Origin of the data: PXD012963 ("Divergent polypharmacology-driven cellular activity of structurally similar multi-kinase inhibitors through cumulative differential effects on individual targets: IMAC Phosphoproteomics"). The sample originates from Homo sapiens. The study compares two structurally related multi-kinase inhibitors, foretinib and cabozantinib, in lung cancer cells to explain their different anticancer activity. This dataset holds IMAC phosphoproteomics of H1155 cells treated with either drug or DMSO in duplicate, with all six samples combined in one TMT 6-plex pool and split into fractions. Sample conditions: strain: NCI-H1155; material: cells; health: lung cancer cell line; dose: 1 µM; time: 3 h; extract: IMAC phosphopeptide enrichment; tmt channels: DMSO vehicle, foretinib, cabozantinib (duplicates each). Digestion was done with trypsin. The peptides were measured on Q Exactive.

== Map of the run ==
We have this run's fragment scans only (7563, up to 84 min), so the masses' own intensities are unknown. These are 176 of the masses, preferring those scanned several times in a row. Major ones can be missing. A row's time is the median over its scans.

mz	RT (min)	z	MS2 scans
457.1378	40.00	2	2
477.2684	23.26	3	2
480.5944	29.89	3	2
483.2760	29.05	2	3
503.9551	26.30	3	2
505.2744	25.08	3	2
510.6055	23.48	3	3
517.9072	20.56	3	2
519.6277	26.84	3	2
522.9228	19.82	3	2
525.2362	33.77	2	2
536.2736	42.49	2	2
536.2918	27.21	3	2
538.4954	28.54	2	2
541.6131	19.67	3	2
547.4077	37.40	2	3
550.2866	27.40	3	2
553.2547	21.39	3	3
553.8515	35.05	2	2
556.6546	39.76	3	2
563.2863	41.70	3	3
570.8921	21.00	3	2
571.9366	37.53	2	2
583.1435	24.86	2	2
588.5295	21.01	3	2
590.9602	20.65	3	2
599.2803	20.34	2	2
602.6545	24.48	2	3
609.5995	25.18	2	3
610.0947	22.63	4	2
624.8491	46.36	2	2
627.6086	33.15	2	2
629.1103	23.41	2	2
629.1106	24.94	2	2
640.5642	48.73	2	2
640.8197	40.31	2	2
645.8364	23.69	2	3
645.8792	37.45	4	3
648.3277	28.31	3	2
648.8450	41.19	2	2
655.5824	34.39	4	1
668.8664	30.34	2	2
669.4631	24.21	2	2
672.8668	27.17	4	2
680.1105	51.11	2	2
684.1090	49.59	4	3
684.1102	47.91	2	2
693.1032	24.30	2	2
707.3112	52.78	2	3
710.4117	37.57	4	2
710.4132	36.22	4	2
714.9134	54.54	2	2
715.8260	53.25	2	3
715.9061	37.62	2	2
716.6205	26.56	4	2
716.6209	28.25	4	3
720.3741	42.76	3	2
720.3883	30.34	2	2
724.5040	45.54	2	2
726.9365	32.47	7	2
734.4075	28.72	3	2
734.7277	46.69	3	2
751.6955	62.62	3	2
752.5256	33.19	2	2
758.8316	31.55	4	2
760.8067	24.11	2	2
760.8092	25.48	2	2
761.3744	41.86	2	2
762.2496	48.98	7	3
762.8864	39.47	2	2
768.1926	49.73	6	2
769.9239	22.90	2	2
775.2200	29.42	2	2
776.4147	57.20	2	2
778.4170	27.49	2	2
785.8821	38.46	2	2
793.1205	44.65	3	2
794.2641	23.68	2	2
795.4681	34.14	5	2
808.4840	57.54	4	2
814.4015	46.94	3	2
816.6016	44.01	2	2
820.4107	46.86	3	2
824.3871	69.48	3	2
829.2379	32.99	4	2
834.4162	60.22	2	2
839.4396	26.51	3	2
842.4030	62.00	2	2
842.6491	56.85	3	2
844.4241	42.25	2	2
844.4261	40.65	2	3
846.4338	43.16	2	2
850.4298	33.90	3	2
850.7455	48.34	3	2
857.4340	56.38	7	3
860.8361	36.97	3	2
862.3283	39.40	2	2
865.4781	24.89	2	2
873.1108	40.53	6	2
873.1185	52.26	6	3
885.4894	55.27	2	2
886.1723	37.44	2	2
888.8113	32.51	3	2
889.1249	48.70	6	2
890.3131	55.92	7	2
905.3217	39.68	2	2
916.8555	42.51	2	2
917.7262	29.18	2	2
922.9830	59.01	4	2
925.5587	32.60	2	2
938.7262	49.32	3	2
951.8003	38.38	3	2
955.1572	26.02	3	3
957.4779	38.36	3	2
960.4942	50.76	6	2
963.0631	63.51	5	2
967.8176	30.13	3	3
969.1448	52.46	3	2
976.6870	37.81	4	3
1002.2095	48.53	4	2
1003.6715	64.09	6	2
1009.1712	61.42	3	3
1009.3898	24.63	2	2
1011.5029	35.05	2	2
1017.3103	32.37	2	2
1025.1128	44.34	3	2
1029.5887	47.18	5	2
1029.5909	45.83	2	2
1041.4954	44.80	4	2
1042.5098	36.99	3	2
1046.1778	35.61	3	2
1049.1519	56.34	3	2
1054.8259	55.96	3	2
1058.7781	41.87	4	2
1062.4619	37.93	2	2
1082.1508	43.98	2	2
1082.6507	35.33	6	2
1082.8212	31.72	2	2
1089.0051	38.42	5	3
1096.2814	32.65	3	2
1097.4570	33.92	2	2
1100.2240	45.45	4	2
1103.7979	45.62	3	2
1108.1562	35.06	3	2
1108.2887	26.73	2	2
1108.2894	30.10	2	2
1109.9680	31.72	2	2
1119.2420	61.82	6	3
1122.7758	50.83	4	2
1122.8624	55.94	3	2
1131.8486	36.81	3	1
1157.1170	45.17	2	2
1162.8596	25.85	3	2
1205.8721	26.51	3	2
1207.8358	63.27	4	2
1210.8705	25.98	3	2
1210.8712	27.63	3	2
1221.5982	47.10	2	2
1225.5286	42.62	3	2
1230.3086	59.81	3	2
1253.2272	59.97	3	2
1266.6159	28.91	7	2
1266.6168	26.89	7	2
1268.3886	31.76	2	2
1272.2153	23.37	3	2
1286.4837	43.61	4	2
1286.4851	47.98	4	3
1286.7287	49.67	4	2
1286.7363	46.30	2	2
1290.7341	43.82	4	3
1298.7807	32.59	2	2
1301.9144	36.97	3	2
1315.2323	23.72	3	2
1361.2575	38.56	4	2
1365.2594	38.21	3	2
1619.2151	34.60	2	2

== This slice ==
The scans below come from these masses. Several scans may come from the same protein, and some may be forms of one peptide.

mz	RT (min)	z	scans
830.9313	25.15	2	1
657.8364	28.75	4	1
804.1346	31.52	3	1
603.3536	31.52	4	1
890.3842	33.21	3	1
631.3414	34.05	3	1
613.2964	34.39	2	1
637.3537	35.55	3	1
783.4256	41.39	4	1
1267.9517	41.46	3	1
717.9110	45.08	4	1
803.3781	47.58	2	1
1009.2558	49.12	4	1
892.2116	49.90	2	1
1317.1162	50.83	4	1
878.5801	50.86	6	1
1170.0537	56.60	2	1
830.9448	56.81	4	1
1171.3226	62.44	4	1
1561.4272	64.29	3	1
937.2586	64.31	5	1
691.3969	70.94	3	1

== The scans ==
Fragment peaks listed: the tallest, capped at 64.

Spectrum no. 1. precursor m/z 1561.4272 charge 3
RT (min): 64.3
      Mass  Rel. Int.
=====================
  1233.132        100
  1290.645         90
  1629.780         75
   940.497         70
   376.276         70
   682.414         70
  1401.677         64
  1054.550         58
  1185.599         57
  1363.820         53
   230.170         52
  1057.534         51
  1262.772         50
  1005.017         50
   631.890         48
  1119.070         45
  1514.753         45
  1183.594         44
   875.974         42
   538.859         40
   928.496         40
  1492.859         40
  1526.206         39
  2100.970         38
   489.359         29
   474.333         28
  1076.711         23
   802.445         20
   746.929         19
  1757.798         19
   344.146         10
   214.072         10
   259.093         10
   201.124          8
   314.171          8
Assignments: 376.276 [y1] | 489.359 [y2] | 474.333 [y4^2] | 1076.711 [y5] | 538.859 [y5^2] | 1262.772 [y7] | 631.890 [y7^2] | 1363.820 [y8] | 682.414 [y8^2] | 1492.859 [y9] | 746.929 [y9^2] | 875.974 [y11^2] | 940.497 [y12^2] | 1054.550 [y14^2] | 1119.070 [y15^2] | 802.445 [y10-H2O^2] | 259.093 [EE internal] | 344.146 [DID internal] | 230.170 [cleaved tag]
Top hit: [Acetyl]-MADIDNK[TMT6plex]EQSELDQDLDDVEEVEEEETGEETK[TMT6plex]LK[TMT6plex]
Confidence: 90%

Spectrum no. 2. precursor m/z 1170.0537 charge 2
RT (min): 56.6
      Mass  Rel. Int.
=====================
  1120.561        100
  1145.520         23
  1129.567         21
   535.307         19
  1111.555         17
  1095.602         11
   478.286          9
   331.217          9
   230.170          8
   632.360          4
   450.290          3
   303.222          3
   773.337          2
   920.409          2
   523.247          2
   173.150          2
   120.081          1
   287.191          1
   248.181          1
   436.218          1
Assignments: 436.218 [y4] | 523.247 [y5] | 773.337 [y7] | 920.409 [y8] | 1145.520 [y11] | 331.217 [b1] | 478.286 [b2] | 535.307 [b3] | 632.360 [b4] | 1095.602 [b9-H3PO4] | 303.222 [a1] | 450.290 [a2] | 1120.561 [p-H3PO4^2] | 120.081 [immonium F] | 230.170 [cleaved tag]
Top hit: [TMT6plex]-TFGPPPSLS[Phospho]PGAFSYSSSSR with an M+1 precursor
Confidence: 80%
Not ruled out: [TMT6plex]-TFGPPPS[Phospho]LSPGAFSYSSSSR with an M+1 precursor (prob. 10%)

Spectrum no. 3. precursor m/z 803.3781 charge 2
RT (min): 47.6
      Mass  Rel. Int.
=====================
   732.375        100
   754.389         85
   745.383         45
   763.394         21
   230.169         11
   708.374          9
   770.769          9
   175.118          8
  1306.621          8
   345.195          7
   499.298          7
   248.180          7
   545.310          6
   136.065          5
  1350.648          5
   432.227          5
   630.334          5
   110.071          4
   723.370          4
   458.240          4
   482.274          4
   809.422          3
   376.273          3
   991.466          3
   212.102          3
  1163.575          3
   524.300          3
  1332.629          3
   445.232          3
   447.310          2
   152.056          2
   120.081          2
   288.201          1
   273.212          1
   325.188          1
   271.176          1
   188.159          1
Assignments: 175.118 [y1] | 288.201 [y2] | 499.298 [y4] | 630.334 [y5] | 345.195 [b1] | 432.227 [b2] | 545.310 [b3] | 708.374 [b4] | 809.422 [b5] | 271.176 [y2-NH3] | 482.274 [y4-NH3] | 1163.575 [y10-H3PO4] | 754.389 [p-H3PO4^2] | 325.188 [PNL internal] | 230.169 [cleaved tag]
Top hit: [TMT6plex]-DSLYTS[Phospho]MPNLR
Confidence: 95%

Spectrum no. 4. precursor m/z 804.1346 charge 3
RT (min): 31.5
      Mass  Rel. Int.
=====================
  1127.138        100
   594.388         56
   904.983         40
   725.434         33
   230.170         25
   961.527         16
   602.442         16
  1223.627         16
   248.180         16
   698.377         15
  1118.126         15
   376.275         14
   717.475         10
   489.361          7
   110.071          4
Assignments: 376.275 [y1] | 489.361 [y2] | 602.442 [y3] | 717.475 [y4] | 1223.627 [y8] | 594.388 [b4^2] | 725.434 [b6^2] | 904.983 [b9^2] | 230.170 [cleaved tag]
Top hit: [TMT6plex]-K[TMT6plex]K[TMT6plex]QDFDEDDILK[TMT6plex]
Confidence: 99%

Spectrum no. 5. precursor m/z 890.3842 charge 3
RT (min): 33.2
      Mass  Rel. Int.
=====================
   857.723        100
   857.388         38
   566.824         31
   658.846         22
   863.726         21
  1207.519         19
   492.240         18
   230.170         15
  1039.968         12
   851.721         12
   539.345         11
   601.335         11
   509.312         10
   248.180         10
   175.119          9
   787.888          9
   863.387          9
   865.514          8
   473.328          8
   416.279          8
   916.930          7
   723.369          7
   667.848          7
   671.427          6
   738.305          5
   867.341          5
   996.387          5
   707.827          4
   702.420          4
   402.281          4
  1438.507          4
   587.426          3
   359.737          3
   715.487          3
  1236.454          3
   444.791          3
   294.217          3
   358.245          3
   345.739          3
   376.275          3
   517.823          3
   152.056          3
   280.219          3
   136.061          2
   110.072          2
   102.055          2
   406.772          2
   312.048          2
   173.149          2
Assignments: -
Top hit: no confident match

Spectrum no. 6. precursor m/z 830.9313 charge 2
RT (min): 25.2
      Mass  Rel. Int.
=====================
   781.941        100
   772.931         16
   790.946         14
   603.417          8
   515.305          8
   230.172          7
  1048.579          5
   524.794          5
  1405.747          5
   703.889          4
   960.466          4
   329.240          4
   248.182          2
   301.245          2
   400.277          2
Assignments: 603.417 [y3] | 329.240 [b1] | 400.277 [b2] | 515.305 [b3] | 1048.579 [y7-H3PO4] | 524.794 [y7-H3PO4^2] | 960.466 [b7-H3PO4] | 301.245 [a1] | 781.941 [p-H3PO4^2] | 230.172 [cleaved tag]
Top hit: [TMT6plex]-VADNS[Phospho]FDAK[TMT6plex]R
Confidence: 90%

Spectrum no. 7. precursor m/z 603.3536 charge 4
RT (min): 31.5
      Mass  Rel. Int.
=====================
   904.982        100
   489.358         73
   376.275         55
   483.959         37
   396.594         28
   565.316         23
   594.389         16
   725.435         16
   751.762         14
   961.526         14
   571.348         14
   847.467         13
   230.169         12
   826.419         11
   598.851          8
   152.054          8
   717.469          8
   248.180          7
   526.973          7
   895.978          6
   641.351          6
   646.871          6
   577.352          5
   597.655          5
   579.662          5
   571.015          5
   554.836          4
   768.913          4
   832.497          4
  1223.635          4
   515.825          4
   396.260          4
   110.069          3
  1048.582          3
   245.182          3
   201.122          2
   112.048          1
The same neutral mass as scan 4, in a different charge state and at about the same time. The peaks in common include scan 4's b4^2, b6^2, b9^2, y1, y2, y4 and y8.
Assignments: 376.275 [y1] | 489.358 [y2] | 245.182 [y2^2] | 717.469 [y4] | 832.497 [y5] | 1223.635 [y8] | 594.389 [b4^2] | 396.594 [b4^3] | 725.435 [b6^2] | 483.959 [b6^3] | 526.973 [b7^3] | 847.467 [b8^2] | 565.316 [b8^3] | 904.982 [b9^2] | 641.351 [b10^3] | 895.978 [b9-H2O^2] | 598.851 [p-H2O^4] | 230.169 [cleaved tag]
Top hit: [TMT6plex]-K[TMT6plex]K[TMT6plex]QDFDEDDILK[TMT6plex]
Confidence: 99%

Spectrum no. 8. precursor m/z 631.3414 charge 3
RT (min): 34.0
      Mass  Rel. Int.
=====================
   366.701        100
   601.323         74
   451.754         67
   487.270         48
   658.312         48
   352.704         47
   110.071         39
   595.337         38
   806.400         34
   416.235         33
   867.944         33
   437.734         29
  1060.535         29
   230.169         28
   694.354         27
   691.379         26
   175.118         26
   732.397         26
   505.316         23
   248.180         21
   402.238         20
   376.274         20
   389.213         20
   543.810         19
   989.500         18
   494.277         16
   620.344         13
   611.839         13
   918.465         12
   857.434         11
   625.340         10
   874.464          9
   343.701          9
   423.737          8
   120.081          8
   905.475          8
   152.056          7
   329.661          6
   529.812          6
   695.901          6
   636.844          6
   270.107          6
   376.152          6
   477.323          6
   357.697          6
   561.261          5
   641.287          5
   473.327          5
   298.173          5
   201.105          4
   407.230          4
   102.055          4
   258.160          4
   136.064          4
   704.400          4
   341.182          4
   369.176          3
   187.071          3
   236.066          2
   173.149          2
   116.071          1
Assignments: 376.274 [y1] | 505.316 [y2] | 620.344 [y3] | 691.379 [y4] | 806.400 [y5] | 905.475 [y6] | 258.160 [b2^2] | 874.464 [b5] | 437.734 [b5^2] | 494.277 [b6^2] | 543.810 [b7^2] | 601.323 [b8^2] | 636.844 [b9^2] | 694.354 [b10^2] | 857.434 [b5-NH3] | 625.340 [p-H2O^3] | 102.055 [immonium E] | 230.169 [cleaved tag]
Top hit: [TMT6plex]-ERVMEIVDADEK[TMT6plex]
Confidence: 95%
Likely co-fragmented peptide: [TMT6plex]-HLDHVAALFPGDVDR (3+, m/z 631.01): 175.118 [y1] | 389.213 [y3] | 561.261 [y5] | 595.337 [b3] | 658.312 [y6] | 732.397 [b4] | 918.465 [y8] | 989.500 [y9] | 1060.535 [y10]

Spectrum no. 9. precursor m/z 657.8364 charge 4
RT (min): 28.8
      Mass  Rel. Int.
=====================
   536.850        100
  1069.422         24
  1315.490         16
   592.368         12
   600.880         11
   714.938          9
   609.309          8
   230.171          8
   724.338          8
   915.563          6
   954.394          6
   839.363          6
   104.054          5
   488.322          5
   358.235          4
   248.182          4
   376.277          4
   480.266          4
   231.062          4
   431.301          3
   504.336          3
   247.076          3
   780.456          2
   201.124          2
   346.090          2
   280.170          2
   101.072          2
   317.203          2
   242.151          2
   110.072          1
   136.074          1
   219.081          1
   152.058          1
Assignments: 376.277 [y1] | 504.336 [y2] | 431.301 [y3^2] | 488.322 [y4^2] | 536.850 [y5^2] | 358.235 [y5^3] | 600.880 [y6^2] | 714.938 [y8^2] | 780.456 [y9^2] | 317.203 [b1] | 480.266 [b2] | 609.309 [b3] | 724.338 [b4] | 839.363 [b5] | 954.394 [b6] | 1069.422 [b7] | 1315.490 [b9] | 592.368 [y6-NH3^2] | 219.081 [DM-CO internal] | 231.062 [DD internal] | 242.151 [LQ internal] | 247.076 [DM internal] | 346.090 [DDD internal] | 101.072 [immonium Q] | 104.054 [immonium M] | 136.074 [immonium Y] | 230.171 [cleaved tag]
Top hit: [TMT6plex]-SYEDDDDMDLQPNK[TMT6plex]QK[TMT6plex]
Confidence: 99%

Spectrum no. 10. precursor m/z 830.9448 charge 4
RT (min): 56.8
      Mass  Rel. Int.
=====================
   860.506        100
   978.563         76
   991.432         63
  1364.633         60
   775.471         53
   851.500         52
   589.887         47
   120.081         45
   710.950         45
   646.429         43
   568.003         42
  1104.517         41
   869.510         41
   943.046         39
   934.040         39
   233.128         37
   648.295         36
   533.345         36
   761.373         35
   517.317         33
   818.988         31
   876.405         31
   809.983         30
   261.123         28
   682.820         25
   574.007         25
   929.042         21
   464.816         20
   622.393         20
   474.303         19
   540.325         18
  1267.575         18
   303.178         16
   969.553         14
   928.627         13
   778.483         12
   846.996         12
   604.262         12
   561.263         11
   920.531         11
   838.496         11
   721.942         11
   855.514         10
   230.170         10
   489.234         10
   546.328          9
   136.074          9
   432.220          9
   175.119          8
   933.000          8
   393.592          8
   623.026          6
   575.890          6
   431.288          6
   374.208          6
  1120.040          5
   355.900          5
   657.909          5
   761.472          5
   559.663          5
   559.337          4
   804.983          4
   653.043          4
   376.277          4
Assignments: 175.119 [y1] | 303.178 [y2] | 432.220 [y3] | 561.263 [y4] | 648.295 [y5] | 761.373 [y6] | 876.405 [y7] | 991.432 [y8] | 1104.517 [y9] | 1267.575 [y10] | 1364.633 [y11] | 682.820 [y11^2] | 928.627 [b4] | 464.816 [b4^2] | 533.345 [b5^2] | 355.900 [b5^3] | 589.887 [b6^2] | 393.592 [b6^3] | 646.429 [b7^2] | 431.288 [b7^3] | 710.950 [b8^2] | 474.303 [b8^3] | 775.471 [b9^2] | 517.317 [b9^3] | 818.988 [b10^2] | 546.328 [b10^3] | 869.510 [b11^2] | 943.046 [b12^2] | 978.563 [b13^2] | 809.983 [b10-H2O^2] | 860.506 [b11-H2O^2] | 934.040 [b12-H2O^2] | 969.553 [b13-H2O^2] | 233.128 [PY-CO internal] | 261.123 [PY internal] | 374.208 [PYI internal] | 489.234 [PYID internal] | 604.262 [PYIDD internal] | 120.081 [immonium F] | 136.074 [immonium Y] | 230.170 [cleaved tag]
Top hit: [TMT6plex]-IIK[TMT6plex]DHLLEESTFAPYIDDLSEEQR with an M+1 precursor
Confidence: 99%

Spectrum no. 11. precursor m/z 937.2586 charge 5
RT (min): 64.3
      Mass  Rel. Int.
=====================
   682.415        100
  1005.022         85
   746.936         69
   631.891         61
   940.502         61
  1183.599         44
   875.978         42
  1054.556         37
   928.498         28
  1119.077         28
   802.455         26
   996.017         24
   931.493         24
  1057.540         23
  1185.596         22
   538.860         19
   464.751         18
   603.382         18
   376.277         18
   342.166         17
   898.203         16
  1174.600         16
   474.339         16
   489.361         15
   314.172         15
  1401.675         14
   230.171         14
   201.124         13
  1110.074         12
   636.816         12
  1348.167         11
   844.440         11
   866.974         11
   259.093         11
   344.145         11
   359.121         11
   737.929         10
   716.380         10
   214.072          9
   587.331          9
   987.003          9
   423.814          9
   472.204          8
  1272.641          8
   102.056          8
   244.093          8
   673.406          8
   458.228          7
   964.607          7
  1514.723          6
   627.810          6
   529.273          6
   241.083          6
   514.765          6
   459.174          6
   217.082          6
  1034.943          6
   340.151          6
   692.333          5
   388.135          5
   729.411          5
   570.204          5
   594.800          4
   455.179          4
The same neutral mass as scan 1, in a different charge state and at about the same time. The peaks in common include scan 1's y5^2, y7^2, y8^2, y9^2, y11^2, y12^2, y14^2 and y15^2.
Assignments: 376.277 [y1] | 489.361 [y2] | 423.814 [y3^2] | 474.339 [y4^2] | 538.860 [y5^2] | 603.382 [y6^2] | 631.891 [y7^2] | 682.415 [y8^2] | 746.936 [y9^2] | 875.978 [y11^2] | 940.502 [y12^2] | 1054.556 [y14^2] | 1119.077 [y15^2] | 594.800 [b8^2] | 673.406 [y8-H2O^2] | 737.929 [y9-H2O^2] | 802.455 [y10-H2O^2] | 866.974 [y11-H2O^2] | 931.493 [y12-H2O^2] | 1110.074 [y15-H2O^2] | 217.082 [SE internal] | 241.083 [EE-H2O internal] | 244.093 [DQ internal] | 259.093 [EE internal] | 344.145 [DID internal] | 359.121 [DQD internal] | 388.135 [EEE internal] | 458.228 [QSEL internal] | 459.174 [DLDD internal] | 472.204 [LDQD internal] | 716.380 [DNK[TMT6plex]E internal] | 729.411 [NK[TMT6plex]EQ internal] | 102.056 [immonium E] | 230.171 [cleaved tag]
Top hit: [Acetyl]-MADIDNK[TMT6plex]EQSELDQDLDDVEEVEEEETGEETK[TMT6plex]LK[TMT6plex]
Confidence: 90%

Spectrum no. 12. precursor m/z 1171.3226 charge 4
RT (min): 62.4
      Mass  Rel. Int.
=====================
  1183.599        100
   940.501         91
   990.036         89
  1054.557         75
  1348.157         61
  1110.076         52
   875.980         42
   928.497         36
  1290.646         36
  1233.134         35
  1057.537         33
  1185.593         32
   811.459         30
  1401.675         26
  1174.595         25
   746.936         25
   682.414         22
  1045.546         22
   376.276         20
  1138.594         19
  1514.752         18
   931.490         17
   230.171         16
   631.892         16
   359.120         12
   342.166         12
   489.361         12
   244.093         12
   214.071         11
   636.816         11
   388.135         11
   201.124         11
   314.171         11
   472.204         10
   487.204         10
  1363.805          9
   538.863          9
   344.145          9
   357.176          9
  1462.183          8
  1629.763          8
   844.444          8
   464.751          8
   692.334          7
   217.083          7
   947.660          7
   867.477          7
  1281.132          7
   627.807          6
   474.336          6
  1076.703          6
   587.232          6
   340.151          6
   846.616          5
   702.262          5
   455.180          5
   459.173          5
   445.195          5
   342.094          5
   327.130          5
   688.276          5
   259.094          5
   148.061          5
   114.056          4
Same neutral mass as scan 1, at another charge, but 2 min earlier. The peaks in common include that scan's y5, y5^2, y7^2, y8^2, y9^2, y11^2, y12^2 and y14^2.
Assignments: 376.276 [y1] | 489.361 [y2] | 846.616 [y3] | 947.660 [y4] | 474.336 [y4^2] | 1076.703 [y5] | 538.863 [y5^2] | 631.892 [y7^2] | 682.414 [y8^2] | 746.936 [y9^2] | 811.459 [y10^2] | 875.980 [y11^2] | 940.501 [y12^2] | 990.036 [y13^2] | 1054.557 [y14^2] | 931.490 [y12-H2O^2] | 1045.546 [y14-H2O^2] | 1110.076 [y15-H2O^2] | 217.083 [SE internal] | 244.093 [DQ internal] | 259.094 [EE internal] | 344.145 [DID internal] | 357.176 [LDQ internal] | 359.120 [DQD internal] | 388.135 [EEE internal] | 445.195 [SELD internal] | 459.173 [DLDD internal] | 472.204 [LDQD internal] | 487.204 [EEVE internal] | 230.171 [cleaved tag]
Top hit: [Acetyl]-MADIDNK[TMT6plex]EQSELDQDLDDVEEVEEEETGEETK[TMT6plex]LK[TMT6plex]
Confidence: 90%

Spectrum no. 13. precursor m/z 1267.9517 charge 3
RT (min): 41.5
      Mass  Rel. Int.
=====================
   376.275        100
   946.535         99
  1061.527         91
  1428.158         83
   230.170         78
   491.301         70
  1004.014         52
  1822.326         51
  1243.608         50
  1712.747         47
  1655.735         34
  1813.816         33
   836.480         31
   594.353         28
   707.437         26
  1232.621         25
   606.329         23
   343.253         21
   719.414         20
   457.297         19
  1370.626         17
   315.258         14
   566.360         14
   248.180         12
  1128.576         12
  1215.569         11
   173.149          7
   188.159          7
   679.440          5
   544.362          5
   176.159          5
Assignments: 376.275 [y1] | 491.301 [y2] | 606.329 [y3] | 719.414 [y4] | 946.535 [y7] | 1232.621 [y10] | 343.253 [b1] | 457.297 [b2] | 594.353 [b3] | 707.437 [b4] | 836.480 [b5] | 1128.576 [b7] | 1243.608 [b8] | 1004.014 [b12^2] | 1061.527 [b13^2] | 1370.626 [b19^2] | 1428.158 [b20^2] | 315.258 [a1] | 566.360 [a3] | 679.440 [a4] | 230.170 [cleaved tag]
Top hit: [TMT6plex]-INHLEYEDQYK[TMT6plex]DDNFGEGNDGGILDDK[TMT6plex] with an M+1 precursor
Confidence: 98%

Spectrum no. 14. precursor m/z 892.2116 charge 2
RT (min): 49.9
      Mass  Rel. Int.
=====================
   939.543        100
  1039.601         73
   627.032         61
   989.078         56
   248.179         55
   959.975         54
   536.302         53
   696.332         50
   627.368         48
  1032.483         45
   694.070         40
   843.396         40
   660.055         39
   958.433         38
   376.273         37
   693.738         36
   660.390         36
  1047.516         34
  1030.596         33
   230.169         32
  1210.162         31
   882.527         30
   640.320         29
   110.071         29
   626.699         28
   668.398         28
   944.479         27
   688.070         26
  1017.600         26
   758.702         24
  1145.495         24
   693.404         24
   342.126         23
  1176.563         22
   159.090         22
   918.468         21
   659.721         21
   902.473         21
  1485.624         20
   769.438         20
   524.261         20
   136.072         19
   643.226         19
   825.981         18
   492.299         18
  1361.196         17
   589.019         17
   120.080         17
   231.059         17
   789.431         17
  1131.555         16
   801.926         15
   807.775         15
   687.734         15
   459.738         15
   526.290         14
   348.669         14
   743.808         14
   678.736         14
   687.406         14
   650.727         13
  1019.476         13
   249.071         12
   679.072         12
Assignments: -
Top hit: no peptide assigned

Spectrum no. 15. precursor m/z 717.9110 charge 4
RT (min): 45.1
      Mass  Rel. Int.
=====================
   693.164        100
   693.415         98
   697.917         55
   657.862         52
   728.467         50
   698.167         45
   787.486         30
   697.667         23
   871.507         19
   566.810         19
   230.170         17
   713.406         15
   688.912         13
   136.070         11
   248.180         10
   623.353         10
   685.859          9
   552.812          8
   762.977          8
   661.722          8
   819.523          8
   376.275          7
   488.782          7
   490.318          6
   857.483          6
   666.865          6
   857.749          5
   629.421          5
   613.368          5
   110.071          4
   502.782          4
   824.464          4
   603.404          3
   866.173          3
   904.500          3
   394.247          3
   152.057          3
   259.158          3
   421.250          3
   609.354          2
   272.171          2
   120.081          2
Assignments: 376.275 [y1] | 490.318 [y2] | 603.404 [y3] | 787.486 [y5] | 394.247 [y5^2] | 629.421 [y7^2] | 728.467 [y9^2] | 259.158 [b2^2] | 421.250 [b5^2] | 502.782 [b6^2] | 566.810 [b7^2] | 623.353 [b8^2] | 762.977 [y10-H3PO4^2] | 819.523 [y11-H3PO4^2] | 613.368 [b3-NH3] | 824.464 [b5-NH3] | 657.862 [b9-H3PO4^2] | 693.164 [p-H3PO4^4] | 713.406 [p-NH3^4] | 230.170 [cleaved tag] | 693.415 [p-H3PO4^4 iso1]
Top hit: [TMT6plex]-MRIPNYQLS[Phospho]PTK[TMT6plex]LPSINK[TMT6plex] with an M+1 precursor
Confidence: 99%

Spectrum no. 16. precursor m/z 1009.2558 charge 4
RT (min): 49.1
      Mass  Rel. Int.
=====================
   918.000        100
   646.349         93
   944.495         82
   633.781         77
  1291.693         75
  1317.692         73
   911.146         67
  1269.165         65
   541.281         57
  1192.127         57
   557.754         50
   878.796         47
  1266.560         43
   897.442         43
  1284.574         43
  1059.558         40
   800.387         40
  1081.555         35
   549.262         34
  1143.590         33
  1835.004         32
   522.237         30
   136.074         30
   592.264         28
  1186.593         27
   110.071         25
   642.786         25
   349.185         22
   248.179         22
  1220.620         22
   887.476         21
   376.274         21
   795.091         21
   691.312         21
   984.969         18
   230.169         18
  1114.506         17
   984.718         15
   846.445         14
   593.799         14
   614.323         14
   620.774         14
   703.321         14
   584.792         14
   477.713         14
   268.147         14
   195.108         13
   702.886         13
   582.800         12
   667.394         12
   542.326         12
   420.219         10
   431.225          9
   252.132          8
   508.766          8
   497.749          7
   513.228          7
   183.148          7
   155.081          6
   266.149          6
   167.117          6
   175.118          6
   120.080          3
Assignments: 376.274 [y1] | 667.394 [y3] | 887.476 [y5] | 944.495 [y6] | 1081.555 [y7] | 541.281 [y7^2] | 1291.693 [y9] | 646.349 [y9^2] | 702.886 [y10^2] | 1835.004 [y14] | 918.000 [y14^2] | 1059.558 [y17^2] | 1192.127 [y20^2] | 795.091 [y20^3] | 1269.165 [y22^2] | 846.445 [y22^3] | 1317.692 [y23^2] | 878.796 [y23^3] | 911.146 [y24^3] | 522.237 [b8^2] | 1114.506 [b9] | 557.754 [b9^2] | 542.326 [b3-H2O] | 477.713 [b7-H2O^2] | 513.228 [b8-H2O^2] | 508.766 [b9-H3PO4^2] | 592.264 [b10-H2O^2] | 1284.574 [b11-H2O] | 642.786 [b11-H2O^2] | 691.312 [b12-H2O^2] | 155.081 [PG internal] | 252.132 [PPG internal] | 266.149 [PPA internal] | 349.185 [PPPG internal] | 420.219 [PGPPA internal] | 431.225 [PLGY internal] | 549.262 [PPAPAD internal] | 110.071 [immonium H] | 136.074 [immonium Y] | 230.169 [cleaved tag]
Top hit: [TMT6plex]-RSSSSS[Phospho]AAASTPPPGPPAPADPLGYLPLHGGYQYK[TMT6plex] with an M+1 precursor
Confidence: 25%
Not ruled out: [TMT6plex]-RSSSS[Phospho]SAAASTPPPGPPAPADPLGYLPLHGGYQYK[TMT6plex] with an M+1 precursor (prob. 20%); [TMT6plex]-RSS[Phospho]SSSAAASTPPPGPPAPADPLGYLPLHGGYQYK[TMT6plex] with an M+1 precursor (prob. 15%); [TMT6plex]-RSSS[Phospho]SSAAASTPPPGPPAPADPLGYLPLHGGYQYK[TMT6plex] with an M+1 precursor (prob. 15%)

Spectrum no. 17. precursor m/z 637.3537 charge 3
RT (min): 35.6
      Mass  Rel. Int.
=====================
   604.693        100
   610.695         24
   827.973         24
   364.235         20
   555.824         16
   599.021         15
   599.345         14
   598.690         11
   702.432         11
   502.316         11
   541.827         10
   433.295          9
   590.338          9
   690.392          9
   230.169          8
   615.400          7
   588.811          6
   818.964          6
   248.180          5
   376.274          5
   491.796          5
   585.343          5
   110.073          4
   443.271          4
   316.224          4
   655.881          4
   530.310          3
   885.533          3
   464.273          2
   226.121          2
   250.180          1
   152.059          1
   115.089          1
Assignments: 376.274 [y1] | 433.295 [y2] | 250.180 [b2^2] | 364.235 [b4^2] | 885.533 [b6] | 443.271 [b6^2] | 491.796 [b7^2] | 555.824 [b8^2] | 599.345 [b9^2] | 655.881 [b10^2] | 502.316 [y3-H3PO4] | 615.400 [y4-H3PO4] | 702.432 [y5-H3PO4] | 464.273 [y7-H3PO4^2] | 590.338 [b9-H2O^2] | 690.392 [b11-H3PO4^2] | 604.693 [p-H3PO4^3] | 230.169 [cleaved tag]
Top hit: [TMT6plex]-LRLDTGPQSLS[Phospho]GK[TMT6plex]
Confidence: 98%

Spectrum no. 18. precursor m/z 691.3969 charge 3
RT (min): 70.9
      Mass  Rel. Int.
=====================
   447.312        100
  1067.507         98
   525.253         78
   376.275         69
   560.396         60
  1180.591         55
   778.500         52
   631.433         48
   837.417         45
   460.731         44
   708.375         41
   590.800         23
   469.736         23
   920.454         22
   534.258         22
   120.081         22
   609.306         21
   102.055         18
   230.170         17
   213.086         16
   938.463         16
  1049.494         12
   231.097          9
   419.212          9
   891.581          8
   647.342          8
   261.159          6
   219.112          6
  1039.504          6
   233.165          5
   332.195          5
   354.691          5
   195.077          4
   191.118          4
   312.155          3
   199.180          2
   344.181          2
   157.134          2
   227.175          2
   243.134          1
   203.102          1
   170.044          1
Assignments: -
Top hit: unknown

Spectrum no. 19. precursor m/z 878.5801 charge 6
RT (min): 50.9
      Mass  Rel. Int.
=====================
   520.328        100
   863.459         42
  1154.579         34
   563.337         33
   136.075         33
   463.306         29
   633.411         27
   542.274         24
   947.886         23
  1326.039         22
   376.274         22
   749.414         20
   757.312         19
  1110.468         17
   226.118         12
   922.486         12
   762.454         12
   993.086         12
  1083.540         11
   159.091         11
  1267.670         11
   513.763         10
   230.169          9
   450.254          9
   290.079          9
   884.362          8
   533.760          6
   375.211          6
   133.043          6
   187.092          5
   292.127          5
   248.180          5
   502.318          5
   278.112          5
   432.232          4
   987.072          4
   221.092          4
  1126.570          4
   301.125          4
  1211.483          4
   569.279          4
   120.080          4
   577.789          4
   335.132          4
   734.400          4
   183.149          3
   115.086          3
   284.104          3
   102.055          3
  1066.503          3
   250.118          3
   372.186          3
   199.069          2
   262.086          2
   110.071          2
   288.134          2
Assignments: 376.274 [y1] | 463.306 [y2] | 520.328 [y3] | 633.411 [y4] | 762.454 [y5] | 922.486 [y6] | 450.254 [b2] | 563.337 [b3] | 749.414 [b4] | 863.459 [b5] | 1083.540 [b7] | 1154.579 [b8] | 1267.670 [b9] | 502.318 [y3-H2O] | 221.092 [YG internal] | 226.118 [PQ internal] | 250.118 [NY-CO internal] | 262.086 [C[Carbamidomethyl]E-CO internal] | 278.112 [NY internal] | 288.134 [TW internal] | 290.079 [C[Carbamidomethyl]E internal] | 292.127 [YGA internal] | 335.132 [NYG internal] | 757.312 [PQTWED internal] | 102.055 [immonium E] | 110.071 [immonium H] | 133.043 [immonium C(cam)] | 136.075 [immonium Y] | 159.091 [immonium W] | 230.169 [cleaved tag]
Top hit: [TMT6plex]-GYIWNYGAIPQTWEDPGHNDK[TMT6plex]HTGC[Carbamidomethyl]C[Carbamidomethyl]GDNDPIDVC[Carbamidomethyl]EIGSK[TMT6plex] with an M+3 precursor
Confidence: 30%
Not ruled out: [TMT6plex]-GYIWNYGAIPQTWEDPGHN[Deamidated]DK[TMT6plex]HTGC[Carbamidomethyl]C[Carbamidomethyl]GDNDPIDVC[Carbamidomethyl]EIGSK[TMT6plex] with an M+2 precursor (prob. 25%); [TMT6plex]-GYIWNYGAIPQTWEDPGHNDK[TMT6plex]HTGC[Carbamidomethyl]C[Carbamidomethyl]GDN[Deamidated]DPIDVC[Carbamidomethyl]EIGSK[TMT6plex] with an M+2 precursor (prob. 25%); [TMT6plex]-GYIWNYGAIPQ[Deamidated]TWEDPGHNDK[TMT6plex]HTGC[Carbamidomethyl]C[Carbamidomethyl]GDNDPIDVC[Carbamidomethyl]EIGSK[TMT6plex] with an M+2 precursor (prob. 5%)

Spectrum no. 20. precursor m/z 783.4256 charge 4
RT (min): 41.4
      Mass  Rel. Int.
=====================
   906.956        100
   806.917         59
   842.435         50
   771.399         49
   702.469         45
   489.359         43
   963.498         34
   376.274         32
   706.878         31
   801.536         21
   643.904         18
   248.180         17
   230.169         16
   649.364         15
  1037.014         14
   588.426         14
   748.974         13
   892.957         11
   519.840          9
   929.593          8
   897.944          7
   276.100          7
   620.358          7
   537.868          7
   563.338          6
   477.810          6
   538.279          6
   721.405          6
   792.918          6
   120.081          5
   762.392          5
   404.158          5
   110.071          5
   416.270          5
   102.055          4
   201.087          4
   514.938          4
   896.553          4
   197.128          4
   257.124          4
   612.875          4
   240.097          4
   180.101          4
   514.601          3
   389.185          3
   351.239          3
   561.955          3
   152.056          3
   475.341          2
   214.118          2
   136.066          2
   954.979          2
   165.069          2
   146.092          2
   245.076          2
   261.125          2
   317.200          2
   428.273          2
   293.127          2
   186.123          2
Assignments: 376.274 [y1] | 489.359 [y2] | 588.426 [y3] | 702.469 [y4] | 801.536 [y5] | 929.593 [y6] | 351.239 [b2^2] | 428.273 [b4^2] | 477.810 [b5^2] | 563.338 [b7^2] | 649.364 [b9^2] | 706.878 [b10^2] | 771.399 [b11^2] | 806.917 [b12^2] | 842.435 [b13^2] | 906.956 [b14^2] | 963.498 [b15^2] | 1037.014 [b16^2] | 762.392 [b11-H2O^2] | 897.944 [b14-H2O^2] | 954.979 [b15-NH3^2] | 186.123 [VN-CO internal] | 201.087 [EA internal] | 214.118 [VN internal] | 245.076 [DE internal] | 257.124 [QQ internal] | 261.125 [LM[Oxidation] internal] | 276.100 [M[Oxidation]Q internal] | 389.185 [LM[Oxidation]Q internal] | 404.158 [M[Oxidation]QQ internal] | 102.055 [immonium E] | 230.169 [cleaved tag]
Top hit: [TMT6plex]-K[TMT6plex]NPGVGNGDDEAAELM[Oxidation]QQVNVLK[TMT6plex] with an M+1 precursor
Confidence: 95%

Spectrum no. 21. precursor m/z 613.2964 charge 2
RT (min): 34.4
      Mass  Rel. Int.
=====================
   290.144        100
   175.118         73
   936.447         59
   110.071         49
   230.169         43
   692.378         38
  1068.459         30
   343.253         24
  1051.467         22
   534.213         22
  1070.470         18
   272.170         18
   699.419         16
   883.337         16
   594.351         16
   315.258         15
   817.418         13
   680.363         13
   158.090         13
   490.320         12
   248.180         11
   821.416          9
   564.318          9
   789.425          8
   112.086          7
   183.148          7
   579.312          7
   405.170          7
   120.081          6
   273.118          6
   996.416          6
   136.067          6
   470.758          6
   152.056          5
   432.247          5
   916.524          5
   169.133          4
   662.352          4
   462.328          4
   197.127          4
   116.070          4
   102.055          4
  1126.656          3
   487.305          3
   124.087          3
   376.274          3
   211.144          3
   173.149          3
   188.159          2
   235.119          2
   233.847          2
Assignments: 175.118 [y1] | 290.144 [y2] | 405.170 [y3] | 534.213 [y4] | 883.337 [y7] | 343.253 [b1] | 490.320 [b2] | 692.378 [b4] | 821.416 [b5] | 936.447 [b6] | 1051.467 [b7] | 158.090 [y1-NH3] | 273.118 [y2-NH3] | 315.258 [a1] | 462.328 [a2] | 102.055 [immonium E] | 112.086 [immonium R-NH3] | 120.081 [immonium F] | 230.169 [cleaved tag]
Top hit: [TMT6plex]-LFSDEDDR
Confidence: 99%

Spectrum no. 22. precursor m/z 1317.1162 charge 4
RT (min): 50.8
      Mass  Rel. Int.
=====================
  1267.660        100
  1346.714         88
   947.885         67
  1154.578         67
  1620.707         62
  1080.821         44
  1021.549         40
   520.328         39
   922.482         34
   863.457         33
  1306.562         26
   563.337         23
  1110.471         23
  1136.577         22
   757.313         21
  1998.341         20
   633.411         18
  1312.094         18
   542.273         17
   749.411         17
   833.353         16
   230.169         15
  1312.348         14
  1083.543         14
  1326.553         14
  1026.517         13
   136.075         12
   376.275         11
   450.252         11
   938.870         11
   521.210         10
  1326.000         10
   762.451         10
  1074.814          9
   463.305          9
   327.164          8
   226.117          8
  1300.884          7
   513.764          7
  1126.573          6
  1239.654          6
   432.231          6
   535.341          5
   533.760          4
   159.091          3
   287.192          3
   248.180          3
Assignments: 376.275 [y1] | 463.305 [y2] | 520.328 [y3] | 633.411 [y4] | 762.451 [y5] | 922.482 [y6] | 1021.549 [y7] | 1136.577 [y8] | 1346.714 [y10] | 1080.821 [y25^3] | 287.192 [b1] | 450.252 [b2] | 563.337 [b3] | 749.411 [b4] | 863.457 [b5] | 1026.517 [b6] | 1083.543 [b7] | 1154.578 [b8] | 1267.660 [b9] | 535.341 [a3] | 1312.348 [p-NH3^4] | 226.117 [PQ internal] | 327.164 [PQT internal] | 521.210 [WNYG internal] | 757.313 [PQTWED internal] | 136.075 [immonium Y] | 159.091 [immonium W] | 230.169 [cleaved tag]
Top hit: [TMT6plex]-GYIWNYGAIPQTWEDPGHNDK[TMT6plex]HTGC[Carbamidomethyl]C[Carbamidomethyl]GDNDPIDVC[Carbamidomethyl]EIGSK[TMT6plex] with an M+2 precursor
Confidence: 35%
Not ruled out: [TMT6plex]-GYIWNYGAIPQTWEDPGHN[Deamidated]DK[TMT6plex]HTGC[Carbamidomethyl]C[Carbamidomethyl]GDNDPIDVC[Carbamidomethyl]EIGSK[TMT6plex] with an M+1 precursor (prob. 25%); [TMT6plex]-GYIWNYGAIPQTWEDPGHNDK[TMT6plex]HTGC[Carbamidomethyl]C[Carbamidomethyl]GDN[Deamidated]DPIDVC[Carbamidomethyl]EIGSK[TMT6plex] with an M+1 precursor (prob. 25%); [TMT6plex]-GYIWNYGAIPQ[Deamidated]TWEDPGHNDK[TMT6plex]HTGC[Carbamidomethyl]C[Carbamidomethyl]GDNDPIDVC[Carbamidomethyl]EIGSK[TMT6plex] with an M+1 precursor (prob. 5%)

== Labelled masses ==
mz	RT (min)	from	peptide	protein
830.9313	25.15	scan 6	[TMT6plex]-VADNS[Phospho]FDAK[TMT6plex]R	NOLC1
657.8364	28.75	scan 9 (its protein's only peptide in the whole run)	[TMT6plex]-SYEDDDDMDLQPNK[TMT6plex]QK[TMT6plex]	MCMBP (rests on one peptide)
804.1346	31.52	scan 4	[TMT6plex]-K[TMT6plex]K[TMT6plex]QDFDEDDILK[TMT6plex]	EIF5B
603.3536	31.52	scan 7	[TMT6plex]-K[TMT6plex]K[TMT6plex]QDFDEDDILK[TMT6plex]	EIF5B
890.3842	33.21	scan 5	unknown	-
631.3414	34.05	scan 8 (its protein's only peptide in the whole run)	[TMT6plex]-ERVMEIVDADEK[TMT6plex]	SUPT16H (rests on one peptide)
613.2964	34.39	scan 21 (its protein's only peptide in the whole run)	[TMT6plex]-LFSDEDDR	LIN9 (rests on one peptide)
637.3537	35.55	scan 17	[TMT6plex]-LRLDTGPQSLS[Phospho]GK[TMT6plex]	GTF2F1
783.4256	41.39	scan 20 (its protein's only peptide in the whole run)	[TMT6plex]-K[TMT6plex]NPGVGNGDDEAAELM[Oxidation]QQVNVLK[TMT6plex] with an M+1 precursor	MAPRE1 (rests on one peptide)
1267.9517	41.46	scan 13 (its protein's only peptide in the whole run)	[TMT6plex]-INHLEYEDQYK[TMT6plex]DDNFGEGNDGGILDDK[TMT6plex] with an M+1 precursor	RAD21 (rests on one peptide)
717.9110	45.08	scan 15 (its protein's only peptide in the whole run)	[TMT6plex]-MRIPNYQLS[Phospho]PTK[TMT6plex]LPSINK[TMT6plex] with an M+1 precursor	NBN (rests on one peptide)
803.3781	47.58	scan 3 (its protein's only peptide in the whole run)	[TMT6plex]-DSLYTS[Phospho]MPNLR	ADGRL2 (rests on one peptide)
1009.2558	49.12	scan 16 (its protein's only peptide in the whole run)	[TMT6plex]-RSSSSS[Phospho]AAASTPPPGPPAPADPLGYLPLHGGYQYK[TMT6plex] with an M+1 precursor (only a guess)	RBM15B, if the peptide is right (rests on one peptide)
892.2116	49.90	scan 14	unknown	-
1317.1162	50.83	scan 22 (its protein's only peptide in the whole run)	[TMT6plex]-GYIWNYGAIPQTWEDPGHNDK[TMT6plex]HTGC[Carbamidomethyl]C[Carbamidomethyl]GDNDPIDVC[Carbamidomethyl]EIGSK[TMT6plex] with an M+2 precursor (uncertain)	PPA1 (rests on one peptide)
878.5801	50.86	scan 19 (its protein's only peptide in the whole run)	[TMT6plex]-GYIWNYGAIPQTWEDPGHNDK[TMT6plex]HTGC[Carbamidomethyl]C[Carbamidomethyl]GDNDPIDVC[Carbamidomethyl]EIGSK[TMT6plex] with an M+3 precursor (uncertain)	PPA1 (rests on one peptide)
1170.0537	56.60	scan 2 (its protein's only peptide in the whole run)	[TMT6plex]-TFGPPPSLS[Phospho]PGAFSYSSSSR with an M+1 precursor (site uncertain)	PRPH (rests on one peptide)
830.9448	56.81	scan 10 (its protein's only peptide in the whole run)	[TMT6plex]-IIK[TMT6plex]DHLLEESTFAPYIDDLSEEQR with an M+1 precursor	RTN1 (rests on one peptide)
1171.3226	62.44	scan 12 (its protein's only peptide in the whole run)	[Acetyl]-MADIDNK[TMT6plex]EQSELDQDLDDVEEVEEEETGEETK[TMT6plex]LK[TMT6plex]	NAP1L1 (rests on one peptide)
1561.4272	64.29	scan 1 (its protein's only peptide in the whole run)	[Acetyl]-MADIDNK[TMT6plex]EQSELDQDLDDVEEVEEEETGEETK[TMT6plex]LK[TMT6plex]	NAP1L1 (rests on one peptide)
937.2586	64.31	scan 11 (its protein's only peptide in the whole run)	[Acetyl]-MADIDNK[TMT6plex]EQSELDQDLDDVEEVEEEETGEETK[TMT6plex]LK[TMT6plex]	NAP1L1 (rests on one peptide)
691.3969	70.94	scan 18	unknown	-